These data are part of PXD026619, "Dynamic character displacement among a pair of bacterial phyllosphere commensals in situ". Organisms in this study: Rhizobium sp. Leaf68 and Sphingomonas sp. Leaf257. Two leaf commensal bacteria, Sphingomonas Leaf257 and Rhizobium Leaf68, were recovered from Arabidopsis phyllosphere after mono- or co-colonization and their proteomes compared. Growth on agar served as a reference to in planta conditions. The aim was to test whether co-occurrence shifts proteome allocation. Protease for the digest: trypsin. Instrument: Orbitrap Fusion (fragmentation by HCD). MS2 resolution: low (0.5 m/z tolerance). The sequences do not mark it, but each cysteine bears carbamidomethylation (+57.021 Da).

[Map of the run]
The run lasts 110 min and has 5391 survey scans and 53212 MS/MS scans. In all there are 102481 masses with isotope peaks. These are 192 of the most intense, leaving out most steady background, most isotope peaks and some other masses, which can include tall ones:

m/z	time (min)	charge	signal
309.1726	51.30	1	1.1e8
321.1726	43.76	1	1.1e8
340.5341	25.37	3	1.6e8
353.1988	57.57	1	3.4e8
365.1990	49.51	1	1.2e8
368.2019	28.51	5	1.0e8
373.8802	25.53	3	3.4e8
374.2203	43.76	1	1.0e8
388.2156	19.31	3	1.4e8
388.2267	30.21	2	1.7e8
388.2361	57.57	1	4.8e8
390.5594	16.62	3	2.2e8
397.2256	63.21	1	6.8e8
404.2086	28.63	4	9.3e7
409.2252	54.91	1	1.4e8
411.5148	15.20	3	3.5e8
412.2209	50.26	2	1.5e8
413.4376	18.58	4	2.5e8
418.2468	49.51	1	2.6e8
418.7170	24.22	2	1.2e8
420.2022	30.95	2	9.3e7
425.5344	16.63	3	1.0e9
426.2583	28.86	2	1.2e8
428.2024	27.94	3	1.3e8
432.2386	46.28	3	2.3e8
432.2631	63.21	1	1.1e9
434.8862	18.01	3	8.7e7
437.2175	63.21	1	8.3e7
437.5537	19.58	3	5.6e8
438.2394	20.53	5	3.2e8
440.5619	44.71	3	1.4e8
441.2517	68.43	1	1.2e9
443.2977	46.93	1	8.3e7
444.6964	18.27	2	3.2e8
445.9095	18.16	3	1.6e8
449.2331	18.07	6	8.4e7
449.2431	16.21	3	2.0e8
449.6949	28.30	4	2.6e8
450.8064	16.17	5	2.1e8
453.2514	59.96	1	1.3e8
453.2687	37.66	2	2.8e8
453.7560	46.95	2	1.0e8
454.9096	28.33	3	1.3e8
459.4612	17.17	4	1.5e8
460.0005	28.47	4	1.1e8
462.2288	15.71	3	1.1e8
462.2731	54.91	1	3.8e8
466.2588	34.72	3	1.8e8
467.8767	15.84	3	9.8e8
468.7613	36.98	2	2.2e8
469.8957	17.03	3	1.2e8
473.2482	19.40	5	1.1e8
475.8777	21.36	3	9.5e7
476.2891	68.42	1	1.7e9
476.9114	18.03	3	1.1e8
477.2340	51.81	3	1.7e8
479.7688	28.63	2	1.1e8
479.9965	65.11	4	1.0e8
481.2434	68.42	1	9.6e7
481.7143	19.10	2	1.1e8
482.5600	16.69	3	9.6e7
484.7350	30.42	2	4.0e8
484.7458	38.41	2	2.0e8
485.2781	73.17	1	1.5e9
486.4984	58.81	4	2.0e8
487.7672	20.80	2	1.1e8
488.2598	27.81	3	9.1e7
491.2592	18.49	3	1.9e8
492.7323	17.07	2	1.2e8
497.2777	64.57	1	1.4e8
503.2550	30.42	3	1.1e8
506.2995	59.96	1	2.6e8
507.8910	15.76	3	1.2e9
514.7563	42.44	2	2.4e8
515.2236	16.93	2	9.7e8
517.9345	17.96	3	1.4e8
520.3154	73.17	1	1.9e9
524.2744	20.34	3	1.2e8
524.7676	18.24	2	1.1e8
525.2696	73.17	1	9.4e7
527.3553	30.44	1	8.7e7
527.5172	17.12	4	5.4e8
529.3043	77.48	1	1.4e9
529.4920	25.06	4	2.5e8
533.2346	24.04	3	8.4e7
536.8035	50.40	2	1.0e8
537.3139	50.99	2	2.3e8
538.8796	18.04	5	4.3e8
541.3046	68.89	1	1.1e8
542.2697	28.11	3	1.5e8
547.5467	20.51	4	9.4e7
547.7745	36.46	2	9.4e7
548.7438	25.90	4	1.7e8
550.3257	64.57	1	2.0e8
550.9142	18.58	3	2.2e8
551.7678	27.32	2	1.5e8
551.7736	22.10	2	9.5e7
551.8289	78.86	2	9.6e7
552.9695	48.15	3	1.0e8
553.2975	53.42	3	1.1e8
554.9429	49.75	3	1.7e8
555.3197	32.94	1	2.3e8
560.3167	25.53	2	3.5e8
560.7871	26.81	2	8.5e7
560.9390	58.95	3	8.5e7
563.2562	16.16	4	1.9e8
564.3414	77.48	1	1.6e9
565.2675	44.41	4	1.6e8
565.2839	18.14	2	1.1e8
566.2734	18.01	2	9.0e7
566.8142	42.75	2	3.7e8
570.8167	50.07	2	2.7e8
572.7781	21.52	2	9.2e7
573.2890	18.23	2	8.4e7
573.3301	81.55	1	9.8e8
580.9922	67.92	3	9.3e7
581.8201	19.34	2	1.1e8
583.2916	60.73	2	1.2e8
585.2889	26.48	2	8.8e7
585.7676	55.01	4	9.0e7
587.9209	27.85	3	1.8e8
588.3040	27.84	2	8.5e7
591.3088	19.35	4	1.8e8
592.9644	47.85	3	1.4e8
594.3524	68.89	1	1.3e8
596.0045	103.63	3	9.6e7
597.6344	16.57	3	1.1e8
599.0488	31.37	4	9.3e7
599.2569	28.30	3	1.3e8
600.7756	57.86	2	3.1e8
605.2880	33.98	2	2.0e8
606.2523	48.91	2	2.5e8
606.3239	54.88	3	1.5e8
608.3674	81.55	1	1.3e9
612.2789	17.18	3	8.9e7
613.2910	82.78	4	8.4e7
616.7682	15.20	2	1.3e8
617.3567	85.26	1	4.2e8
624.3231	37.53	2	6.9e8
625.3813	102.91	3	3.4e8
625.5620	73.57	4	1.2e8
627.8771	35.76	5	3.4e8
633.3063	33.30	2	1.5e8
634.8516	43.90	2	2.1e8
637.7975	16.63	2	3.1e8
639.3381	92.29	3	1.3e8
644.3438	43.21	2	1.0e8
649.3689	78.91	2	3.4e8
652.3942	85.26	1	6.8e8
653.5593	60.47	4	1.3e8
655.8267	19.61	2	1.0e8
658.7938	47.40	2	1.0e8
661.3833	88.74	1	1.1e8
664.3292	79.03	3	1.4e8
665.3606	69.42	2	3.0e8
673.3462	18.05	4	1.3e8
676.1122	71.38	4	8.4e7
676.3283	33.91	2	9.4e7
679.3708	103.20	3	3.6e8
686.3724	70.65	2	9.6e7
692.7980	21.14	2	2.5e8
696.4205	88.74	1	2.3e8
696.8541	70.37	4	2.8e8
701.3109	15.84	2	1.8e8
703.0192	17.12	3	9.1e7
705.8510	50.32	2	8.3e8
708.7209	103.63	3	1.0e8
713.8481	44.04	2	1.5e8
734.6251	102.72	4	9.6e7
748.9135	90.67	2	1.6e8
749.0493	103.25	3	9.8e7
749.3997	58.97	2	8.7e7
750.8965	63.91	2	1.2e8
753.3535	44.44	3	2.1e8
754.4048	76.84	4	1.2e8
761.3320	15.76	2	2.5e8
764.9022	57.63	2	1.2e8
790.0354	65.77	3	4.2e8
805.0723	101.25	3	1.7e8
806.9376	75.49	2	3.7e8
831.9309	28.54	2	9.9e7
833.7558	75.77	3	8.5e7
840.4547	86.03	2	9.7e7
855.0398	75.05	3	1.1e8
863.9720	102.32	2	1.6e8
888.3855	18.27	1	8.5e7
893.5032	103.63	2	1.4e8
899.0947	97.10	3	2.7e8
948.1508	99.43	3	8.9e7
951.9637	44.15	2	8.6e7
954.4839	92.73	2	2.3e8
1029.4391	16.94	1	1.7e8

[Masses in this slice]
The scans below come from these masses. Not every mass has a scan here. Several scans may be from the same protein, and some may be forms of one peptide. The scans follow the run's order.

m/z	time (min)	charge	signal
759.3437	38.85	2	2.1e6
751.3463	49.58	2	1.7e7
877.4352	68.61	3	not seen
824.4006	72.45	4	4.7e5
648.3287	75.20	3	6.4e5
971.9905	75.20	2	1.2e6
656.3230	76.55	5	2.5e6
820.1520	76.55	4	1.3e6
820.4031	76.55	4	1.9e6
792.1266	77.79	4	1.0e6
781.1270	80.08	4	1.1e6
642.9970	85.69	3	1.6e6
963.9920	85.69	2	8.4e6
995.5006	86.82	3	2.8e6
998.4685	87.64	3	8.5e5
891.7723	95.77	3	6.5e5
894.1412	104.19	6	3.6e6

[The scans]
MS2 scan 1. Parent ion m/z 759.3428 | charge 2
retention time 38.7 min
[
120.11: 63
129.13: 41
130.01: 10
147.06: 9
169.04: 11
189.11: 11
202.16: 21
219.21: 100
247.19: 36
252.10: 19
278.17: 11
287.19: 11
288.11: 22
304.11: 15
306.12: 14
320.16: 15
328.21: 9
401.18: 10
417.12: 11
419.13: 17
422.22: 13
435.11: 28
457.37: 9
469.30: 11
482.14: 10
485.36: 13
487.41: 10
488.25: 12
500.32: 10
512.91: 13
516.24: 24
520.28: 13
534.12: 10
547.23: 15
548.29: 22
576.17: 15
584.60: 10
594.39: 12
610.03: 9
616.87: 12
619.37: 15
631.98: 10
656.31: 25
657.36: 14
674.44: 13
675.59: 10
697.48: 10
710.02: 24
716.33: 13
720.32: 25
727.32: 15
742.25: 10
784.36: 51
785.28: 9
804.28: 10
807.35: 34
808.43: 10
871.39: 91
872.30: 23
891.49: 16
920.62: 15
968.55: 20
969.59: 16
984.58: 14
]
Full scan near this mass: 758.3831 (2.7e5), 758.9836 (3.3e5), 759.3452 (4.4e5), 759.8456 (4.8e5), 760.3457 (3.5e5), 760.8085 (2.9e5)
Best hit: VFGDDLSGASM(+15.99)SSTK, probability 99%
Protein: 3-oxoacyl-[acyl-carrier-protein] synthase 2 (fabF, A0A7Y7QS99, Sphingomonas sanguinis)
Fragment ions: 120.11: F immonium; 129.13: y1-H2O; 147.06: y1; 219.21: a2; 247.19: b2; 304.11: b3; 401.18: b4-H2O; 419.13: b4; 422.22: y4; 516.24: b5-H2O; 534.12: b5; 619.37: a6; 656.31: y6; 657.36: y6 13C; 710.02: y14++; 716.33: b7-H2O; 727.32: y7; 784.36: y8; 785.28: y8 13C; 871.39: y9; 872.30: y9 13C; 984.58: y10

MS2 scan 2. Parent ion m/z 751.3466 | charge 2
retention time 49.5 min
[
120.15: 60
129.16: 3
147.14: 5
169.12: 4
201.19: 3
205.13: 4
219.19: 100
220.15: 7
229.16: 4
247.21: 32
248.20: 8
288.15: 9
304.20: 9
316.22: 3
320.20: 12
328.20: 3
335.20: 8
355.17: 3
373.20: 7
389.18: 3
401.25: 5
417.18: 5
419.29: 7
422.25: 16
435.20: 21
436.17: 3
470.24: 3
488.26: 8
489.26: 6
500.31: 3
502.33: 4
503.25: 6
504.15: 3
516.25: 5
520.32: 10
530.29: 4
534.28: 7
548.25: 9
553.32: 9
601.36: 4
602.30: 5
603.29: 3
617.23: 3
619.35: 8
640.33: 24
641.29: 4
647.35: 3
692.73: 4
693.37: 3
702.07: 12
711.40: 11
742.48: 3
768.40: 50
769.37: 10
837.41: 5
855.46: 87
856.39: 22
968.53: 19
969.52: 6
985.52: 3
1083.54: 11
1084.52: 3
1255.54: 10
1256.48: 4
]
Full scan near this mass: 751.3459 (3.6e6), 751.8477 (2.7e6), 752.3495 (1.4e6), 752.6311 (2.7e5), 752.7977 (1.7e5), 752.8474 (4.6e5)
Against scan 1, this peptide measures about 15.99 Da lighter. The peaks in common include scan 1's b2, b3, b4, b5, y1 and y4. Moved by the same mass: scan 1's y6 to 640.33, y7 to 711.40, y8 to 768.40, y9 to 855.46, y10 to 968.53.
Best hit: VFGDDLSGASMSSTK, probability 99%
Protein: 3-oxoacyl-[acyl-carrier-protein] synthase 2 (fabF, A0A7Y7QS99, Sphingomonas sanguinis)
Fragment ions: 120.15: F immonium; 129.16: y1-H2O; 147.14: y1; 219.19: a2; 229.16: b2-H2O; 247.21: b2; 248.20: y2; 304.20: b3; 335.20: y3; 401.25: b4-H2O; 419.29: b4; 422.25: y4; 516.25: b5-H2O; 534.28: b5; 553.32: y5; 619.35: a6; 640.33: y6; 641.29: y6 13C; 647.35: b6; 693.37: y7-H2O; 702.07: y14++; 711.40: y7; 742.48: precursor-H2O++; 768.40: y8; 769.37: y8 13C; 837.41: y9-H2O; 855.46: y9; 856.39: y9 13C; 968.53: y10; 969.52: y10 13C; 1083.54: y11; 1084.52: y11 13C; 1255.54: y13; 1256.48: y13 13C

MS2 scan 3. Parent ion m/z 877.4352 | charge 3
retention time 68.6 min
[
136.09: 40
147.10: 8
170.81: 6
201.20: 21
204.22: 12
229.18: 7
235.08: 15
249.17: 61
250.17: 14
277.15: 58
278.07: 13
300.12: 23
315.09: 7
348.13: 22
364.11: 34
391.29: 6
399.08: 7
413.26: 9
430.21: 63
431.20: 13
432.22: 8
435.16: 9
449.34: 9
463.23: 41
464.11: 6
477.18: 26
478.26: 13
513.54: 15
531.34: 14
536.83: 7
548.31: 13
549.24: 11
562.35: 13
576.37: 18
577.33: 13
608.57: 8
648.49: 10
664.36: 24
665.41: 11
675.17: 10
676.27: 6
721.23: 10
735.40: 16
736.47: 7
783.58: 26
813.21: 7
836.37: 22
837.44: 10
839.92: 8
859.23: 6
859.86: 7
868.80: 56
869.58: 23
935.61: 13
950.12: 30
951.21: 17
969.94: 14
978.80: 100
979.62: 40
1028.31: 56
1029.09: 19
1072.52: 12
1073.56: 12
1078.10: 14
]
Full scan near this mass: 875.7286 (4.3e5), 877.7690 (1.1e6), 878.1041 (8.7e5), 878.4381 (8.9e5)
Best hit: IYAEVVGYGLSGDAYHVTAPHPEGK, probability 99%
Protein: 3-oxoacyl-[acyl-carrier-protein] synthase 2 (fabF, A0A7Y7QS99, Sphingomonas sanguinis)
Fragment ions: 136.09: Y immonium; 147.10: y1; 204.22: y2; 249.17: a2; 277.15: b2; 315.09: y3-H2O; 348.13: b3; 430.21: y4; 431.20: y4 13C; 477.18: b4; 536.83: y10++; 548.31: a5; 576.37: b5; 664.36: y6; 665.41: y6 13C; 735.40: y7; 736.47: y7 13C; 783.58: y15++; 836.37: y8; 837.44: y8 13C; 868.80: y17++; 935.61: y9; 950.12: y18++; 978.80: y19++; 1028.31: y20++; 1072.52: y10

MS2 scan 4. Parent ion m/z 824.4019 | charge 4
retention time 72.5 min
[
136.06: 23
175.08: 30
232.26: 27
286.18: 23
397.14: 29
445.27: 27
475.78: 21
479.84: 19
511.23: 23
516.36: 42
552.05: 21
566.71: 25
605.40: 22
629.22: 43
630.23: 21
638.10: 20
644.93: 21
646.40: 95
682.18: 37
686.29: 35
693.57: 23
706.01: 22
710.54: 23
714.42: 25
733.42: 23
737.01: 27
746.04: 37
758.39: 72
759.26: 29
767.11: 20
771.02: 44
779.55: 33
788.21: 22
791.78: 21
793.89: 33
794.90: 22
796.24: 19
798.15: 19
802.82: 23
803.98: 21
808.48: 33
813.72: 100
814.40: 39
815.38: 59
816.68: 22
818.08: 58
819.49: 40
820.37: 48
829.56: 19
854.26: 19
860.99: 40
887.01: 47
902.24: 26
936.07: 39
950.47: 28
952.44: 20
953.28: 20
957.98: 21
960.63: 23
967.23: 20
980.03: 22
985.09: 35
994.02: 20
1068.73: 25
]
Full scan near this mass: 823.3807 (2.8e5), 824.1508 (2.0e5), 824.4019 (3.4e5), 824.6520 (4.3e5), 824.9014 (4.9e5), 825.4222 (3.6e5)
Best hit: KAGM(+15.99)EPSDIDYINAHGTSTMADTIELAAAKR picked at isotope +1, probability 85%
Protein: 3-oxoacyl-[acyl-carrier-protein] synthase 2 (fabF, A0A7Y7QS99, Sphingomonas sanguinis)
Fragment ions: 136.06: Y immonium; 175.08: y1; 286.18: y2-NH3; 445.27: y4; 516.36: y5; 629.22: y6; 758.39: y7; 759.26: y7 13C; 808.48: b23+++; 814.40: b8-H2O; 887.01: y17++; 952.44: b18++; 994.02: b19-H2O++; 1068.73: b20++

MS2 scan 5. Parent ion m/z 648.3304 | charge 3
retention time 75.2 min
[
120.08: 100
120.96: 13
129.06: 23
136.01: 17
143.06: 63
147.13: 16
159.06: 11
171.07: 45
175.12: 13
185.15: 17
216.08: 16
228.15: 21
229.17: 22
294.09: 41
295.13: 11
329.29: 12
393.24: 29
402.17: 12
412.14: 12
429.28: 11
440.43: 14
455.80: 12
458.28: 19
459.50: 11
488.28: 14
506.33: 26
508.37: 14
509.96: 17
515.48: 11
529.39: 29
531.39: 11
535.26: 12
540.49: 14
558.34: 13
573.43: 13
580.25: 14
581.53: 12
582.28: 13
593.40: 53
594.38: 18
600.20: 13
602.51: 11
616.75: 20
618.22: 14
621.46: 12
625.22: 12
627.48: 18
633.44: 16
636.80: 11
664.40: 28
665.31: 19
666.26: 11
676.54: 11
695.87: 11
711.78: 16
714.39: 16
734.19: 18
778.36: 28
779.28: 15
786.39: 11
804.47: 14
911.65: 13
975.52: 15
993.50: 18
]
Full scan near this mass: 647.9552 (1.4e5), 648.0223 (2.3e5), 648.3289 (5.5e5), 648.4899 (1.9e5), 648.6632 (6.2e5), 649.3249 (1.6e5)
Best hit: AVLNNSFGFGGTNASLVM(+15.99)K, probability 99%
Protein: 3-oxoacyl-[acyl-carrier-protein] synthase 2 (fabF, A0A7Y7QS99, Sphingomonas sanguinis)
Fragment ions: 120.08: F immonium; 129.06: y1-H2O; 143.06: a2; 147.13: y1; 171.07: b2; 294.09: y2; 393.24: y3; 440.43: y8++; 488.28: y4-H2O or y10-H2O++; 506.33: y4; 582.28: b6-NH3; 593.40: y5; 594.38: y5 13C; 664.40: y6; 778.36: y7; 779.28: y7 13C; 786.39: b8-NH3; 993.50: y10

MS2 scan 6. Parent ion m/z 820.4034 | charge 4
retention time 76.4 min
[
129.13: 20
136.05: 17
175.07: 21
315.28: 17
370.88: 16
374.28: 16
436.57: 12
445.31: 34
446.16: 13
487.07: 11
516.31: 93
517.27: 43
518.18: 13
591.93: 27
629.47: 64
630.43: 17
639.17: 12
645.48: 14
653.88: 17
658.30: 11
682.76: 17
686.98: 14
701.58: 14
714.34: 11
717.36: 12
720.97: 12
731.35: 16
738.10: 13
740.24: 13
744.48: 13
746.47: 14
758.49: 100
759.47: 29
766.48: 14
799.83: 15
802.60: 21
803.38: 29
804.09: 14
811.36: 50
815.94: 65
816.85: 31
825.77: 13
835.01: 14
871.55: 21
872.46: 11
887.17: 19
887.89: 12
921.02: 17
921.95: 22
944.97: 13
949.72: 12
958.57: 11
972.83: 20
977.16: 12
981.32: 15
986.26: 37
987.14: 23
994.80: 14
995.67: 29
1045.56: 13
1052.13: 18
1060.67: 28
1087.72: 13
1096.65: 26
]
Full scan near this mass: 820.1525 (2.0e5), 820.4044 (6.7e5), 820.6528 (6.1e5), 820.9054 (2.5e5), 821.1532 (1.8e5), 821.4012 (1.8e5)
Best hit: KAGMEPSDIDYINAHGTSTMADTIELAAAKR picked at isotope +1, probability 98%
Protein: 3-oxoacyl-[acyl-carrier-protein] synthase 2 (fabF, A0A7Y7QS99, Sphingomonas sanguinis)
Fragment ions: 129.13: b3++; 136.05: Y immonium; 175.07: y1; 315.28: y6++; 374.28: y3; 445.31: y4; 446.16: y4 13C; 516.31: y5; 629.47: y6; 630.43: y6 13C; 645.48: y12++; 758.49: y7; 759.47: y7 13C; 815.94: precursor-H2O++++; 871.55: y8; 872.46: y8 13C; 887.17: y17++; 986.26: b19-H2O++; 1060.67: b20++; 1087.72: y10

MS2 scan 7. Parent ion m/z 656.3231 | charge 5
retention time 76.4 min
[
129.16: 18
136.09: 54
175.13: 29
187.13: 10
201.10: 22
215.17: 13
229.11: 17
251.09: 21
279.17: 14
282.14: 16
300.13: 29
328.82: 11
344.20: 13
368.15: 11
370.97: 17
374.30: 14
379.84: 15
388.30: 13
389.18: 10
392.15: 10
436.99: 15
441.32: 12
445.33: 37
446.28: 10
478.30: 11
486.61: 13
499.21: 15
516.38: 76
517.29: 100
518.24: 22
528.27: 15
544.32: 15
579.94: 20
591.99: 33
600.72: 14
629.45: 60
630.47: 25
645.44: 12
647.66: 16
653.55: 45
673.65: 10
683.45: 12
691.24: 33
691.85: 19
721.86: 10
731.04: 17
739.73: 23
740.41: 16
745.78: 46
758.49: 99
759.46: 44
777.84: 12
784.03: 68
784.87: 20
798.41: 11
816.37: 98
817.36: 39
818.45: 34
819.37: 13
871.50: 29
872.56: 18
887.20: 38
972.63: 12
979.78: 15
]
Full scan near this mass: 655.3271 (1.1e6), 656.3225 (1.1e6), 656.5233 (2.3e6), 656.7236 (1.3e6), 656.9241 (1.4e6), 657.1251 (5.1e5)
Best hit: KAGMEPSDIDYINAHGTSTMADTIELAAAKR, probability 99%
Protein: 3-oxoacyl-[acyl-carrier-protein] synthase 2 (fabF, A0A7Y7QS99, Sphingomonas sanguinis)
Fragment ions: 129.16: b3++; 136.09: Y immonium; 175.13: y1; 229.11: a3; 374.30: y3; 379.84: y7++; 388.30: b4; 445.33: y4; 446.28: y4 13C; 516.38: y5; 517.29: b5; 518.24: b5 13C; 544.32: y10++; 579.94: y11++; 591.99: y17+++; 629.45: y6; 630.47: y6 13C; 645.44: y12++; 691.24: y20+++; 745.78: y21+++; 758.49: y7; 759.46: y7 13C; 784.03: y22+++; 798.41: b8-H2O; 816.37: b8; 817.36: b8 13C; 871.50: y8; 872.56: y8 13C; 887.20: y17++; 972.63: y9; 979.78: y19++

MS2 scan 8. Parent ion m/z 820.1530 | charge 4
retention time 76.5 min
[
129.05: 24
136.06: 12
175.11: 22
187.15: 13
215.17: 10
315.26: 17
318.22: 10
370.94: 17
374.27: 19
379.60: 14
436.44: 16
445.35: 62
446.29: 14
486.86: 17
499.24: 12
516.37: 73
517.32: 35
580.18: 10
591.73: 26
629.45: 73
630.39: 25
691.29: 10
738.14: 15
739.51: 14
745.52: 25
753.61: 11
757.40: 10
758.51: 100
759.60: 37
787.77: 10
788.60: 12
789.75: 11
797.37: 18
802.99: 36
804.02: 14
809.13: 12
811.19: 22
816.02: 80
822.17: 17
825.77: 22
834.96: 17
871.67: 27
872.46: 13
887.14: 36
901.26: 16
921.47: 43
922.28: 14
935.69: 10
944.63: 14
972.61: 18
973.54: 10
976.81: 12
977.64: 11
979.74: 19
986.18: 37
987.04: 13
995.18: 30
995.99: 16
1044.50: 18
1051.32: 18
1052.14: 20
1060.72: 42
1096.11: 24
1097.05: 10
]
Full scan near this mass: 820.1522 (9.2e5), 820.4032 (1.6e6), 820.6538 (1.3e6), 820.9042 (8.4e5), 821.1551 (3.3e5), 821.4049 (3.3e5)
The same neutral mass as scan 7, in a different charge state and at about the same time. The peaks in common include that scan's y4, y5, y6, y7, y8, y9, y17++ and y19++.
Best hit: KAGMEPSDIDYINAHGTSTMADTIELAAAKR, probability 99%
Protein: 3-oxoacyl-[acyl-carrier-protein] synthase 2 (fabF, A0A7Y7QS99, Sphingomonas sanguinis)
Fragment ions: 129.05: b3++; 136.06: Y immonium; 175.11: y1; 315.26: y6++; 374.27: y3; 436.44: y8++; 445.35: y4; 446.29: y4 13C; 486.86: y9++; 499.24: b5-H2O or y5-NH3; 516.37: y5; 629.45: y6; 630.39: y6 13C; 739.51: y14++ or y21-H2O+++; 753.61: b14++; 758.51: y7; 759.60: y7 13C; 816.02: precursor-H2O++++; 822.17: b15++; 871.67: y8; 887.14: y17++; 901.26: b17++; 921.47: y26+++ or b26+++; 935.69: b18-H2O++; 944.63: b18++; 972.61: y9; 973.54: y9 13C; 979.74: y19++; 986.18: b19-H2O++; 995.18: b19++; 1044.50: b10; 1060.72: b20++; 1096.11: b21++

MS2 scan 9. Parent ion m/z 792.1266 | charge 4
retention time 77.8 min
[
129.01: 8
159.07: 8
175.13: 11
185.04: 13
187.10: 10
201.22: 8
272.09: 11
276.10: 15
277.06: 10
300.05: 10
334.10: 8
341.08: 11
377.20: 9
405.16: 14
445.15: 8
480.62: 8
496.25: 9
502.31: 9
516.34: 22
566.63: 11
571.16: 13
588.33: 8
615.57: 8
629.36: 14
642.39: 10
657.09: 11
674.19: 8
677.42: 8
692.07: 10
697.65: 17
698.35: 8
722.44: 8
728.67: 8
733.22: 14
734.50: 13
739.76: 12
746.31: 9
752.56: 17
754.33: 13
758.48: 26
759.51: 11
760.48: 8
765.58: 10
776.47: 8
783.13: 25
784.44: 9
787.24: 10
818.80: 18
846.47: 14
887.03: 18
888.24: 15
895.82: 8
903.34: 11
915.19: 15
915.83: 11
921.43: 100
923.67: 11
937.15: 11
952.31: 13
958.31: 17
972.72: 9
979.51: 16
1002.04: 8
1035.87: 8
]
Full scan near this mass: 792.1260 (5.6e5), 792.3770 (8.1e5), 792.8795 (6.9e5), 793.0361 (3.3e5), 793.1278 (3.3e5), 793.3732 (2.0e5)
Compared with scan 7, this peptide measures about 112.10 Da lighter. Recurring here: scan 7's y1, y4, y5, y6, y7, y9, y17++ and y19++. Moved by the same mass: scan 7's b4 to 276.10 (b3 here), b5 to 405.16 (b4 here).
Best hit: AGM(+15.99)EPSDIDYINAHGTSTMADTIELAAAKR, probability 99%
Protein: 3-oxoacyl-[acyl-carrier-protein] synthase 2 (fabF, A0A7Y7QS99, Sphingomonas sanguinis)
Fragment ions: 129.01: b2; 175.13: y1; 276.10: b3; 377.20: a4; 405.16: b4; 445.15: y4; 502.31: b5; 516.34: y5; 629.36: y6; 758.48: y7; 759.51: y7 13C; 887.03: y17++; 921.43: y26+++; 972.72: y9; 979.51: y19++

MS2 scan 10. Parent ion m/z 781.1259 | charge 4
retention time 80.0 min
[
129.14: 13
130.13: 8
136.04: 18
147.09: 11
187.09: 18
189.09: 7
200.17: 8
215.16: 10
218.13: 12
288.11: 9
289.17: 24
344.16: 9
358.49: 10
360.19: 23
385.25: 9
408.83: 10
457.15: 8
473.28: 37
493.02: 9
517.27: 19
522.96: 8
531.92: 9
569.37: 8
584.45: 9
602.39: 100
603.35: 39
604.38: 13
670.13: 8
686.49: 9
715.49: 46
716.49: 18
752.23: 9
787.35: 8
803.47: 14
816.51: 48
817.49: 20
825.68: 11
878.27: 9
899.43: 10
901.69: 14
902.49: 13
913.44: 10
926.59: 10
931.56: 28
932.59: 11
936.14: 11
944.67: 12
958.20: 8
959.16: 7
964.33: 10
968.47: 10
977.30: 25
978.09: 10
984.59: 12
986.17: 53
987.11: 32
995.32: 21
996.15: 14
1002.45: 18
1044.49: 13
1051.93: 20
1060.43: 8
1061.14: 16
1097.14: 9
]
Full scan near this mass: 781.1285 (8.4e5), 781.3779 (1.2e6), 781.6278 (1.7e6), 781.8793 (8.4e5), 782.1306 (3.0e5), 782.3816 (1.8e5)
Compared with scan 7, this peptide measures about 156.10 Da lighter. Recurring here: scan 7's b5. Shifted by that mass: scan 7's y3 to 218.13 (y2 here), y4 to 289.17 (y3 here), y6 to 473.28 (y5 here), y7 to 602.39 (y6 here), y8 to 715.49 (y7 here).
Best hit: KAGMEPSDIDYINAHGTSTMADTIELAAAK, probability 99%
Protein: 3-oxoacyl-[acyl-carrier-protein] synthase 2 (fabF, A0A7Y7QS99, Sphingomonas sanguinis)
Fragment ions: 129.14: y1-H2O or b3++; 136.04: Y immonium; 147.09: y1; 218.13: y2; 289.17: y3; 358.49: y7++; 360.19: y4 or a4; 408.83: b8++ or y8++; 473.28: y5; 517.27: b5; 522.96: b10++; 602.39: y6; 603.35: y6 13C; 715.49: y7; 716.49: y7 13C; 816.51: y8; 817.49: y8 13C; 901.69: y18++; 931.56: y9; 932.59: y9 13C; 944.67: b18++; 958.20: y19++; 984.59: y10-H2O; 986.17: b19-H2O++; 995.32: b19++; 1002.45: y10; 1044.49: b10; 1060.43: b20++; 1097.14: y21++

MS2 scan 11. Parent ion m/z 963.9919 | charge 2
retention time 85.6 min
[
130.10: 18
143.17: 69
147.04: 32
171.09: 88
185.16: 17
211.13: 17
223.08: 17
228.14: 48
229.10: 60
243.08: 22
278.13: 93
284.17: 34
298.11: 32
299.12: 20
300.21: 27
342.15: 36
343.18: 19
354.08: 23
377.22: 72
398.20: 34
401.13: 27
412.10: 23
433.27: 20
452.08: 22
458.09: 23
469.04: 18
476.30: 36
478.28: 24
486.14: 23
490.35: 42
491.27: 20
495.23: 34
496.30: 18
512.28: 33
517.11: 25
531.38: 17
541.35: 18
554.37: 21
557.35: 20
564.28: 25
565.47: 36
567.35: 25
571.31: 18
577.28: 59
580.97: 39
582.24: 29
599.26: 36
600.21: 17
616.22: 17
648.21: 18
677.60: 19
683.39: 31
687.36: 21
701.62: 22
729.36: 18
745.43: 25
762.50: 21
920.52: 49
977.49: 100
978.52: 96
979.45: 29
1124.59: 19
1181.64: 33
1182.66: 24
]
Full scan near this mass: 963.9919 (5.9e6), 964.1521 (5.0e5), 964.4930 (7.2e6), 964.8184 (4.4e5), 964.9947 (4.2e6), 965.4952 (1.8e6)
Against scan 5, the neutral mass is about 16.00 Da lighter. The peaks in common include that scan's b2 and y1. Shifted by that mass: scan 5's y2 to 278.13, y3 to 377.22, y4 to 490.35, y5 to 577.28, y6 to 648.21.
Best hit: AVLNNSFGFGGTNASLVMK, probability 99%
Protein: 3-oxoacyl-[acyl-carrier-protein] synthase 2 (fabF, A0A7Y7QS99, Sphingomonas sanguinis)
Fragment ions: 130.10: y1-NH3; 143.17: a2; 147.04: y1; 171.09: b2; 278.13: y2; 284.17: b3; 377.22: y3; 398.20: b4; 490.35: y4; 495.23: b5-NH3; 512.28: b5; 571.31: a6; 577.28: y5; 582.24: b6-NH3; 599.26: b6; 600.21: b6 13C; 648.21: y6; 729.36: b7-NH3; 745.43: y7-NH3; 762.50: y7; 920.52: y9; 977.49: y10; 1124.59: y11; 1181.64: y12; 1182.66: y12 13C

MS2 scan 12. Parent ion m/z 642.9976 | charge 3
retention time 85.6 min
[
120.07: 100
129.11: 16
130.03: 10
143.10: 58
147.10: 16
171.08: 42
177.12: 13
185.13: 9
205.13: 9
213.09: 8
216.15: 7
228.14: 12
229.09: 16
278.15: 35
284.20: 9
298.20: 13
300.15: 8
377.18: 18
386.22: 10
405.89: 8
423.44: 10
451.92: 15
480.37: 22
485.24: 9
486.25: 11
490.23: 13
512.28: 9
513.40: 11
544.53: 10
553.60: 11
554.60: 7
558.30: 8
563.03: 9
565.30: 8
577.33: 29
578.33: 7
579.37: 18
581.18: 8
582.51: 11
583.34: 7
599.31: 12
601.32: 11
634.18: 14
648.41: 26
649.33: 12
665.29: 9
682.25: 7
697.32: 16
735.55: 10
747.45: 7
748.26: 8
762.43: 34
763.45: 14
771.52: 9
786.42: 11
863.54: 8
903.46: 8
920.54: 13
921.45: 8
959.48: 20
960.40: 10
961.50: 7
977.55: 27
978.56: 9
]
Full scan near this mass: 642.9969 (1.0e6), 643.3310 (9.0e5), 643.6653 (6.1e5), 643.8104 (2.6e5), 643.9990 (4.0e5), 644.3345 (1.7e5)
The same neutral mass as scan 11, in a different charge state and at about the same time. The peaks in common include that scan's y2, y3, y4, y5, y6, y7, y9 and y10.
Best hit: AVLNNSFGFGGTNASLVMK, probability 99%
Protein: 3-oxoacyl-[acyl-carrier-protein] synthase 2 (fabF, A0A7Y7QS99, Sphingomonas sanguinis)
Fragment ions: 120.07: F immonium; 129.11: y1-H2O; 143.10: a2; 147.10: y1; 171.08: b2; 278.15: y2; 284.20: b3; 300.15: b6++; 377.18: y3; 451.92: y9-H2O++; 490.23: y4; 512.28: b5; 563.03: y11++; 577.33: y5; 578.33: y5 13C; 599.31: b6; 648.41: y6; 649.33: y6 13C; 665.29: y13++; 762.43: y7; 763.45: y7 13C; 786.42: b8-NH3; 863.54: y8; 903.46: y9-NH3; 920.54: y9; 921.45: y9 13C; 959.48: y10-H2O; 960.40: y10-H2O 13C; 977.55: y10; 978.56: y10 13C

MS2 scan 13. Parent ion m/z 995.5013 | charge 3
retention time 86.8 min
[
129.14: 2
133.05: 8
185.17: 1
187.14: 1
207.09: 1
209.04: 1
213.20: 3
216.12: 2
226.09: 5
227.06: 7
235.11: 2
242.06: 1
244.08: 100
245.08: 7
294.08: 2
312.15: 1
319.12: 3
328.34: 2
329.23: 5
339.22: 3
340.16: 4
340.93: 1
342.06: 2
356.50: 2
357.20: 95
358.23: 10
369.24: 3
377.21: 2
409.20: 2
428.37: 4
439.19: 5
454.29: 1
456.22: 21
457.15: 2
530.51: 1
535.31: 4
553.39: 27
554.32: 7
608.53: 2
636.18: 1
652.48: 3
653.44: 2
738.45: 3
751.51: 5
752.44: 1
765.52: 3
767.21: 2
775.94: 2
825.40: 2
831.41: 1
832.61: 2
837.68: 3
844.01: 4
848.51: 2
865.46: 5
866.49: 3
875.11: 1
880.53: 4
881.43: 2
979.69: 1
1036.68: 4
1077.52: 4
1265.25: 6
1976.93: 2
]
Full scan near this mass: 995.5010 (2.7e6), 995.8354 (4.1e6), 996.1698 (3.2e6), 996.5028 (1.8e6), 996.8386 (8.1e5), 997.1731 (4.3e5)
Best hit: DQIVPPTLNLDNPDEGTEGVDLVPHTAK, probability 90%
Protein: 3-oxoacyl-[acyl-carrier-protein] synthase 2 (fabF, A0A7Y7QS99, Sphingomonas sanguinis)
Fragment ions: 216.12: a2; 226.09: b2-H2O; 227.06: b2-NH3; 244.08: b2; 319.12: y3; 329.23: a3; 339.22: b3-H2O; 340.16: b3-NH3; 357.20: b3; 358.23: b3 13C; 428.37: a4; 456.22: y4 or b4; 553.39: y5 or b5; 652.48: y6; 653.44: y6 13C; 751.51: b7; 752.44: b7 13C; 765.52: y7; 844.01: y24+++; 880.53: y8; 881.43: y8 13C; 1036.68: y10

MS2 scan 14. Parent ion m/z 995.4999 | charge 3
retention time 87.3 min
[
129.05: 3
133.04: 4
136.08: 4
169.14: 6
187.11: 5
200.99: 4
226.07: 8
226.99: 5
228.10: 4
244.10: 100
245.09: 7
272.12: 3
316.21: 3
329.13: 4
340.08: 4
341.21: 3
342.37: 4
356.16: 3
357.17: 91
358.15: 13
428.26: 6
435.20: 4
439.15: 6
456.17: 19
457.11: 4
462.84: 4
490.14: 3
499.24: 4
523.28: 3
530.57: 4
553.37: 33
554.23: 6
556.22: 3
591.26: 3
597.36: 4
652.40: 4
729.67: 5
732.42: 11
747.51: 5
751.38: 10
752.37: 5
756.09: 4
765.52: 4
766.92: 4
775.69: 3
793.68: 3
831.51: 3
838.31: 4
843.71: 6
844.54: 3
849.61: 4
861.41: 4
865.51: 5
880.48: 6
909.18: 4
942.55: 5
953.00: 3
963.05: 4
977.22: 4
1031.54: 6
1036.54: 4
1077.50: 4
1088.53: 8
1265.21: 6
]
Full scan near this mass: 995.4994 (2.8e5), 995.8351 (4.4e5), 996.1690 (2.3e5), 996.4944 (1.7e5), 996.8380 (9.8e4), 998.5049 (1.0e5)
The same precursor as scan 13 and at about the same time. The peaks in common include that scan's b2, b3, b7, y6, y7, y8 and y10.
Best hit: DQIVPPTLNLDNPDEGTEGVDLVPHTAK, probability 90%
Protein: 3-oxoacyl-[acyl-carrier-protein] synthase 2 (fabF, A0A7Y7QS99, Sphingomonas sanguinis)
Fragment ions: 129.05: y1-H2O; 226.07: b2-H2O; 244.10: b2; 329.13: a3; 357.17: b3; 358.15: b3 13C; 428.26: a4; 456.17: y4 or b4; 553.37: y5 or b5; 652.40: y6; 747.51: y7-H2O; 751.38: b7; 752.37: b7 13C; 765.52: y7; 766.92: b14++; 831.51: b15++; 880.48: y8; 1036.54: y10

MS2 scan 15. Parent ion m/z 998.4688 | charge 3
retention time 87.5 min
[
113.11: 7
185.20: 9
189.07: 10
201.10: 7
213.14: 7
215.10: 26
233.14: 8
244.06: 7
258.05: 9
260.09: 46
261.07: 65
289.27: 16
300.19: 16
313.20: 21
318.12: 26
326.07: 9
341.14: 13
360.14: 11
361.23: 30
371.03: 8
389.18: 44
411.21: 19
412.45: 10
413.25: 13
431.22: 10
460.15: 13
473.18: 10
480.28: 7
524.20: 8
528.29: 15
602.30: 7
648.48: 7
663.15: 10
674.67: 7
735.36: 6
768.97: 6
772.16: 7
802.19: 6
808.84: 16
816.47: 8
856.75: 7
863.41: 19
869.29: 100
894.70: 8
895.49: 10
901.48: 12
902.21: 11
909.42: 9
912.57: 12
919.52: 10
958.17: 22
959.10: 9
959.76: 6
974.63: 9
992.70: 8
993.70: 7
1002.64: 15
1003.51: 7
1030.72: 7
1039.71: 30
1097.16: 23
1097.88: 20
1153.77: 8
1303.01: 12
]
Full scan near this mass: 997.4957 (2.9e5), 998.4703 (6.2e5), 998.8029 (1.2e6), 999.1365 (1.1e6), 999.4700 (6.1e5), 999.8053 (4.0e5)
Against scan 10, this peptide measures about 128.09 Da lighter. Shared peaks include scan 10's y3, y5, y6, y8, y10, y18++, y19++ and y21++. Moved by the same mass: that scan's b5 to 389.18 (b4 here).
Best hit: AGMEPSDIDYINAHGTSTMADTIELAAAK, probability 99%
Protein: 3-oxoacyl-[acyl-carrier-protein] synthase 2 (fabF, A0A7Y7QS99, Sphingomonas sanguinis)
Fragment ions: 201.10: y2-NH3; 260.09: b3; 289.27: y3; 360.14: y4; 361.23: a4; 389.18: b4; 473.18: y5; 602.30: y6; 808.84: y16++; 816.47: y8; 869.29: y25+++; 901.48: y18++; 958.17: y19++; 992.70: precursor-H2O+++; 1002.64: y10; 1003.51: y10 13C; 1030.72: y20-H2O++; 1039.71: y20++; 1097.16: y21++; 1153.77: y22++; 1303.01: y25++

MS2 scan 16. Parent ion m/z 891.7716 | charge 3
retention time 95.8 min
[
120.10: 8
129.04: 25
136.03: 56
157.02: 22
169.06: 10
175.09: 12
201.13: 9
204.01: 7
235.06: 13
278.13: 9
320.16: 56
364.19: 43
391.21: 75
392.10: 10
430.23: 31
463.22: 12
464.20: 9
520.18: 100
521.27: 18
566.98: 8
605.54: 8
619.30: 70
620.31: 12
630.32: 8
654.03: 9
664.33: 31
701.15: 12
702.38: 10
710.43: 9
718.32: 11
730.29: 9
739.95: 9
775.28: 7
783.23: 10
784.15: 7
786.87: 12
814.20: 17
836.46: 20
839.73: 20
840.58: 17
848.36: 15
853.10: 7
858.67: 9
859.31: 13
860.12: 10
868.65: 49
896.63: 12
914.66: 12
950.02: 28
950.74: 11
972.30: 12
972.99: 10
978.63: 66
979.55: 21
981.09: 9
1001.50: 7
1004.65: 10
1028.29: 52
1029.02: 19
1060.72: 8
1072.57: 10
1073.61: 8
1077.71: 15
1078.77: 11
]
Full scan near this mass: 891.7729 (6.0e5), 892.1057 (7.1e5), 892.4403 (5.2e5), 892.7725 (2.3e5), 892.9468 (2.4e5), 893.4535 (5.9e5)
Relative to scan 3, this peptide measures about 43.01 Da heavier. Shared peaks include that scan's y6, y8, y10, y15++, y17++, y18++, y19++ and y20++. Moved by the same mass: scan 3's b2 to 320.16, b3 to 391.21, b4 to 520.18, b5 to 619.30.
Best hit: (+43.01)-IYAEVVGYGLSGDAYHVTAPHPEGK, probability 90%
Protein: 3-oxoacyl-[acyl-carrier-protein] synthase 2 (fabF, A0A7Y7QS99, Sphingomonas sanguinis)
Fragment ions: 129.04: a1 or y1-H2O; 136.03: Y immonium; 157.02: b1; 204.01: y2; 320.16: b2; 391.21: b3; 392.10: b3 13C; 430.23: y4; 520.18: b4; 521.27: b4 13C; 619.30: b5; 620.31: b5 13C; 654.03: y12++; 664.33: y6; 718.32: b6 or y7-NH3; 739.95: y14++; 783.23: y15++; 836.46: y8; 839.73: y16++ or y24+++; 868.65: y17++; 950.02: y18++; 978.63: y19++; 1028.29: y20++; 1072.57: y10; 1073.61: y10 13C; 1077.71: y21++

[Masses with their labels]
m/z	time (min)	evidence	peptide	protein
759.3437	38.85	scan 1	VFGDDLSGASM(+15.99)SSTK	fabF
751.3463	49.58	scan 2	VFGDDLSGASMSSTK	fabF
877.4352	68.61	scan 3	IYAEVVGYGLSGDAYHVTAPHPEGK	fabF
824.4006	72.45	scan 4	KAGM(+15.99)EPSDIDYINAHGTSTMADTIELAAAKR picked at isotope +1	fabF
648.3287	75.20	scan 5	AVLNNSFGFGGTNASLVM(+15.99)K	fabF
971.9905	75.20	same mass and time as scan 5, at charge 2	AVLNNSFGFGGTNASLVM(+15.99)K	fabF
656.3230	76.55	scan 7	KAGMEPSDIDYINAHGTSTMADTIELAAAKR	fabF
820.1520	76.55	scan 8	KAGMEPSDIDYINAHGTSTMADTIELAAAKR	fabF
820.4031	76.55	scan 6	KAGMEPSDIDYINAHGTSTMADTIELAAAKR picked at isotope +1	fabF
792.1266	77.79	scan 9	AGM(+15.99)EPSDIDYINAHGTSTMADTIELAAAKR	fabF
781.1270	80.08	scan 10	KAGMEPSDIDYINAHGTSTMADTIELAAAK	fabF
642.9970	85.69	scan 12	AVLNNSFGFGGTNASLVMK	fabF
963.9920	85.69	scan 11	AVLNNSFGFGGTNASLVMK	fabF
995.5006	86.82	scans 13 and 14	DQIVPPTLNLDNPDEGTEGVDLVPHTAK	fabF
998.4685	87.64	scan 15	AGMEPSDIDYINAHGTSTMADTIELAAAK	fabF
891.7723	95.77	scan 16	(+43.01)-IYAEVVGYGLSGDAYHVTAPHPEGK	fabF
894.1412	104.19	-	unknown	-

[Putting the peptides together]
- Scans 1, 2, 3, 4, 5, 6, 7, 8, 9, 10, 11, 12, 13, 14, 15 and 16: 8 peptides of 3-oxoacyl-[acyl-carrier-protein] synthase 2 (fabF, A0A7Y7QS99, Sphingomonas sanguinis). These scans cover residues 260-284, 296-341, 365-392 and 398-416 of its 418 residues.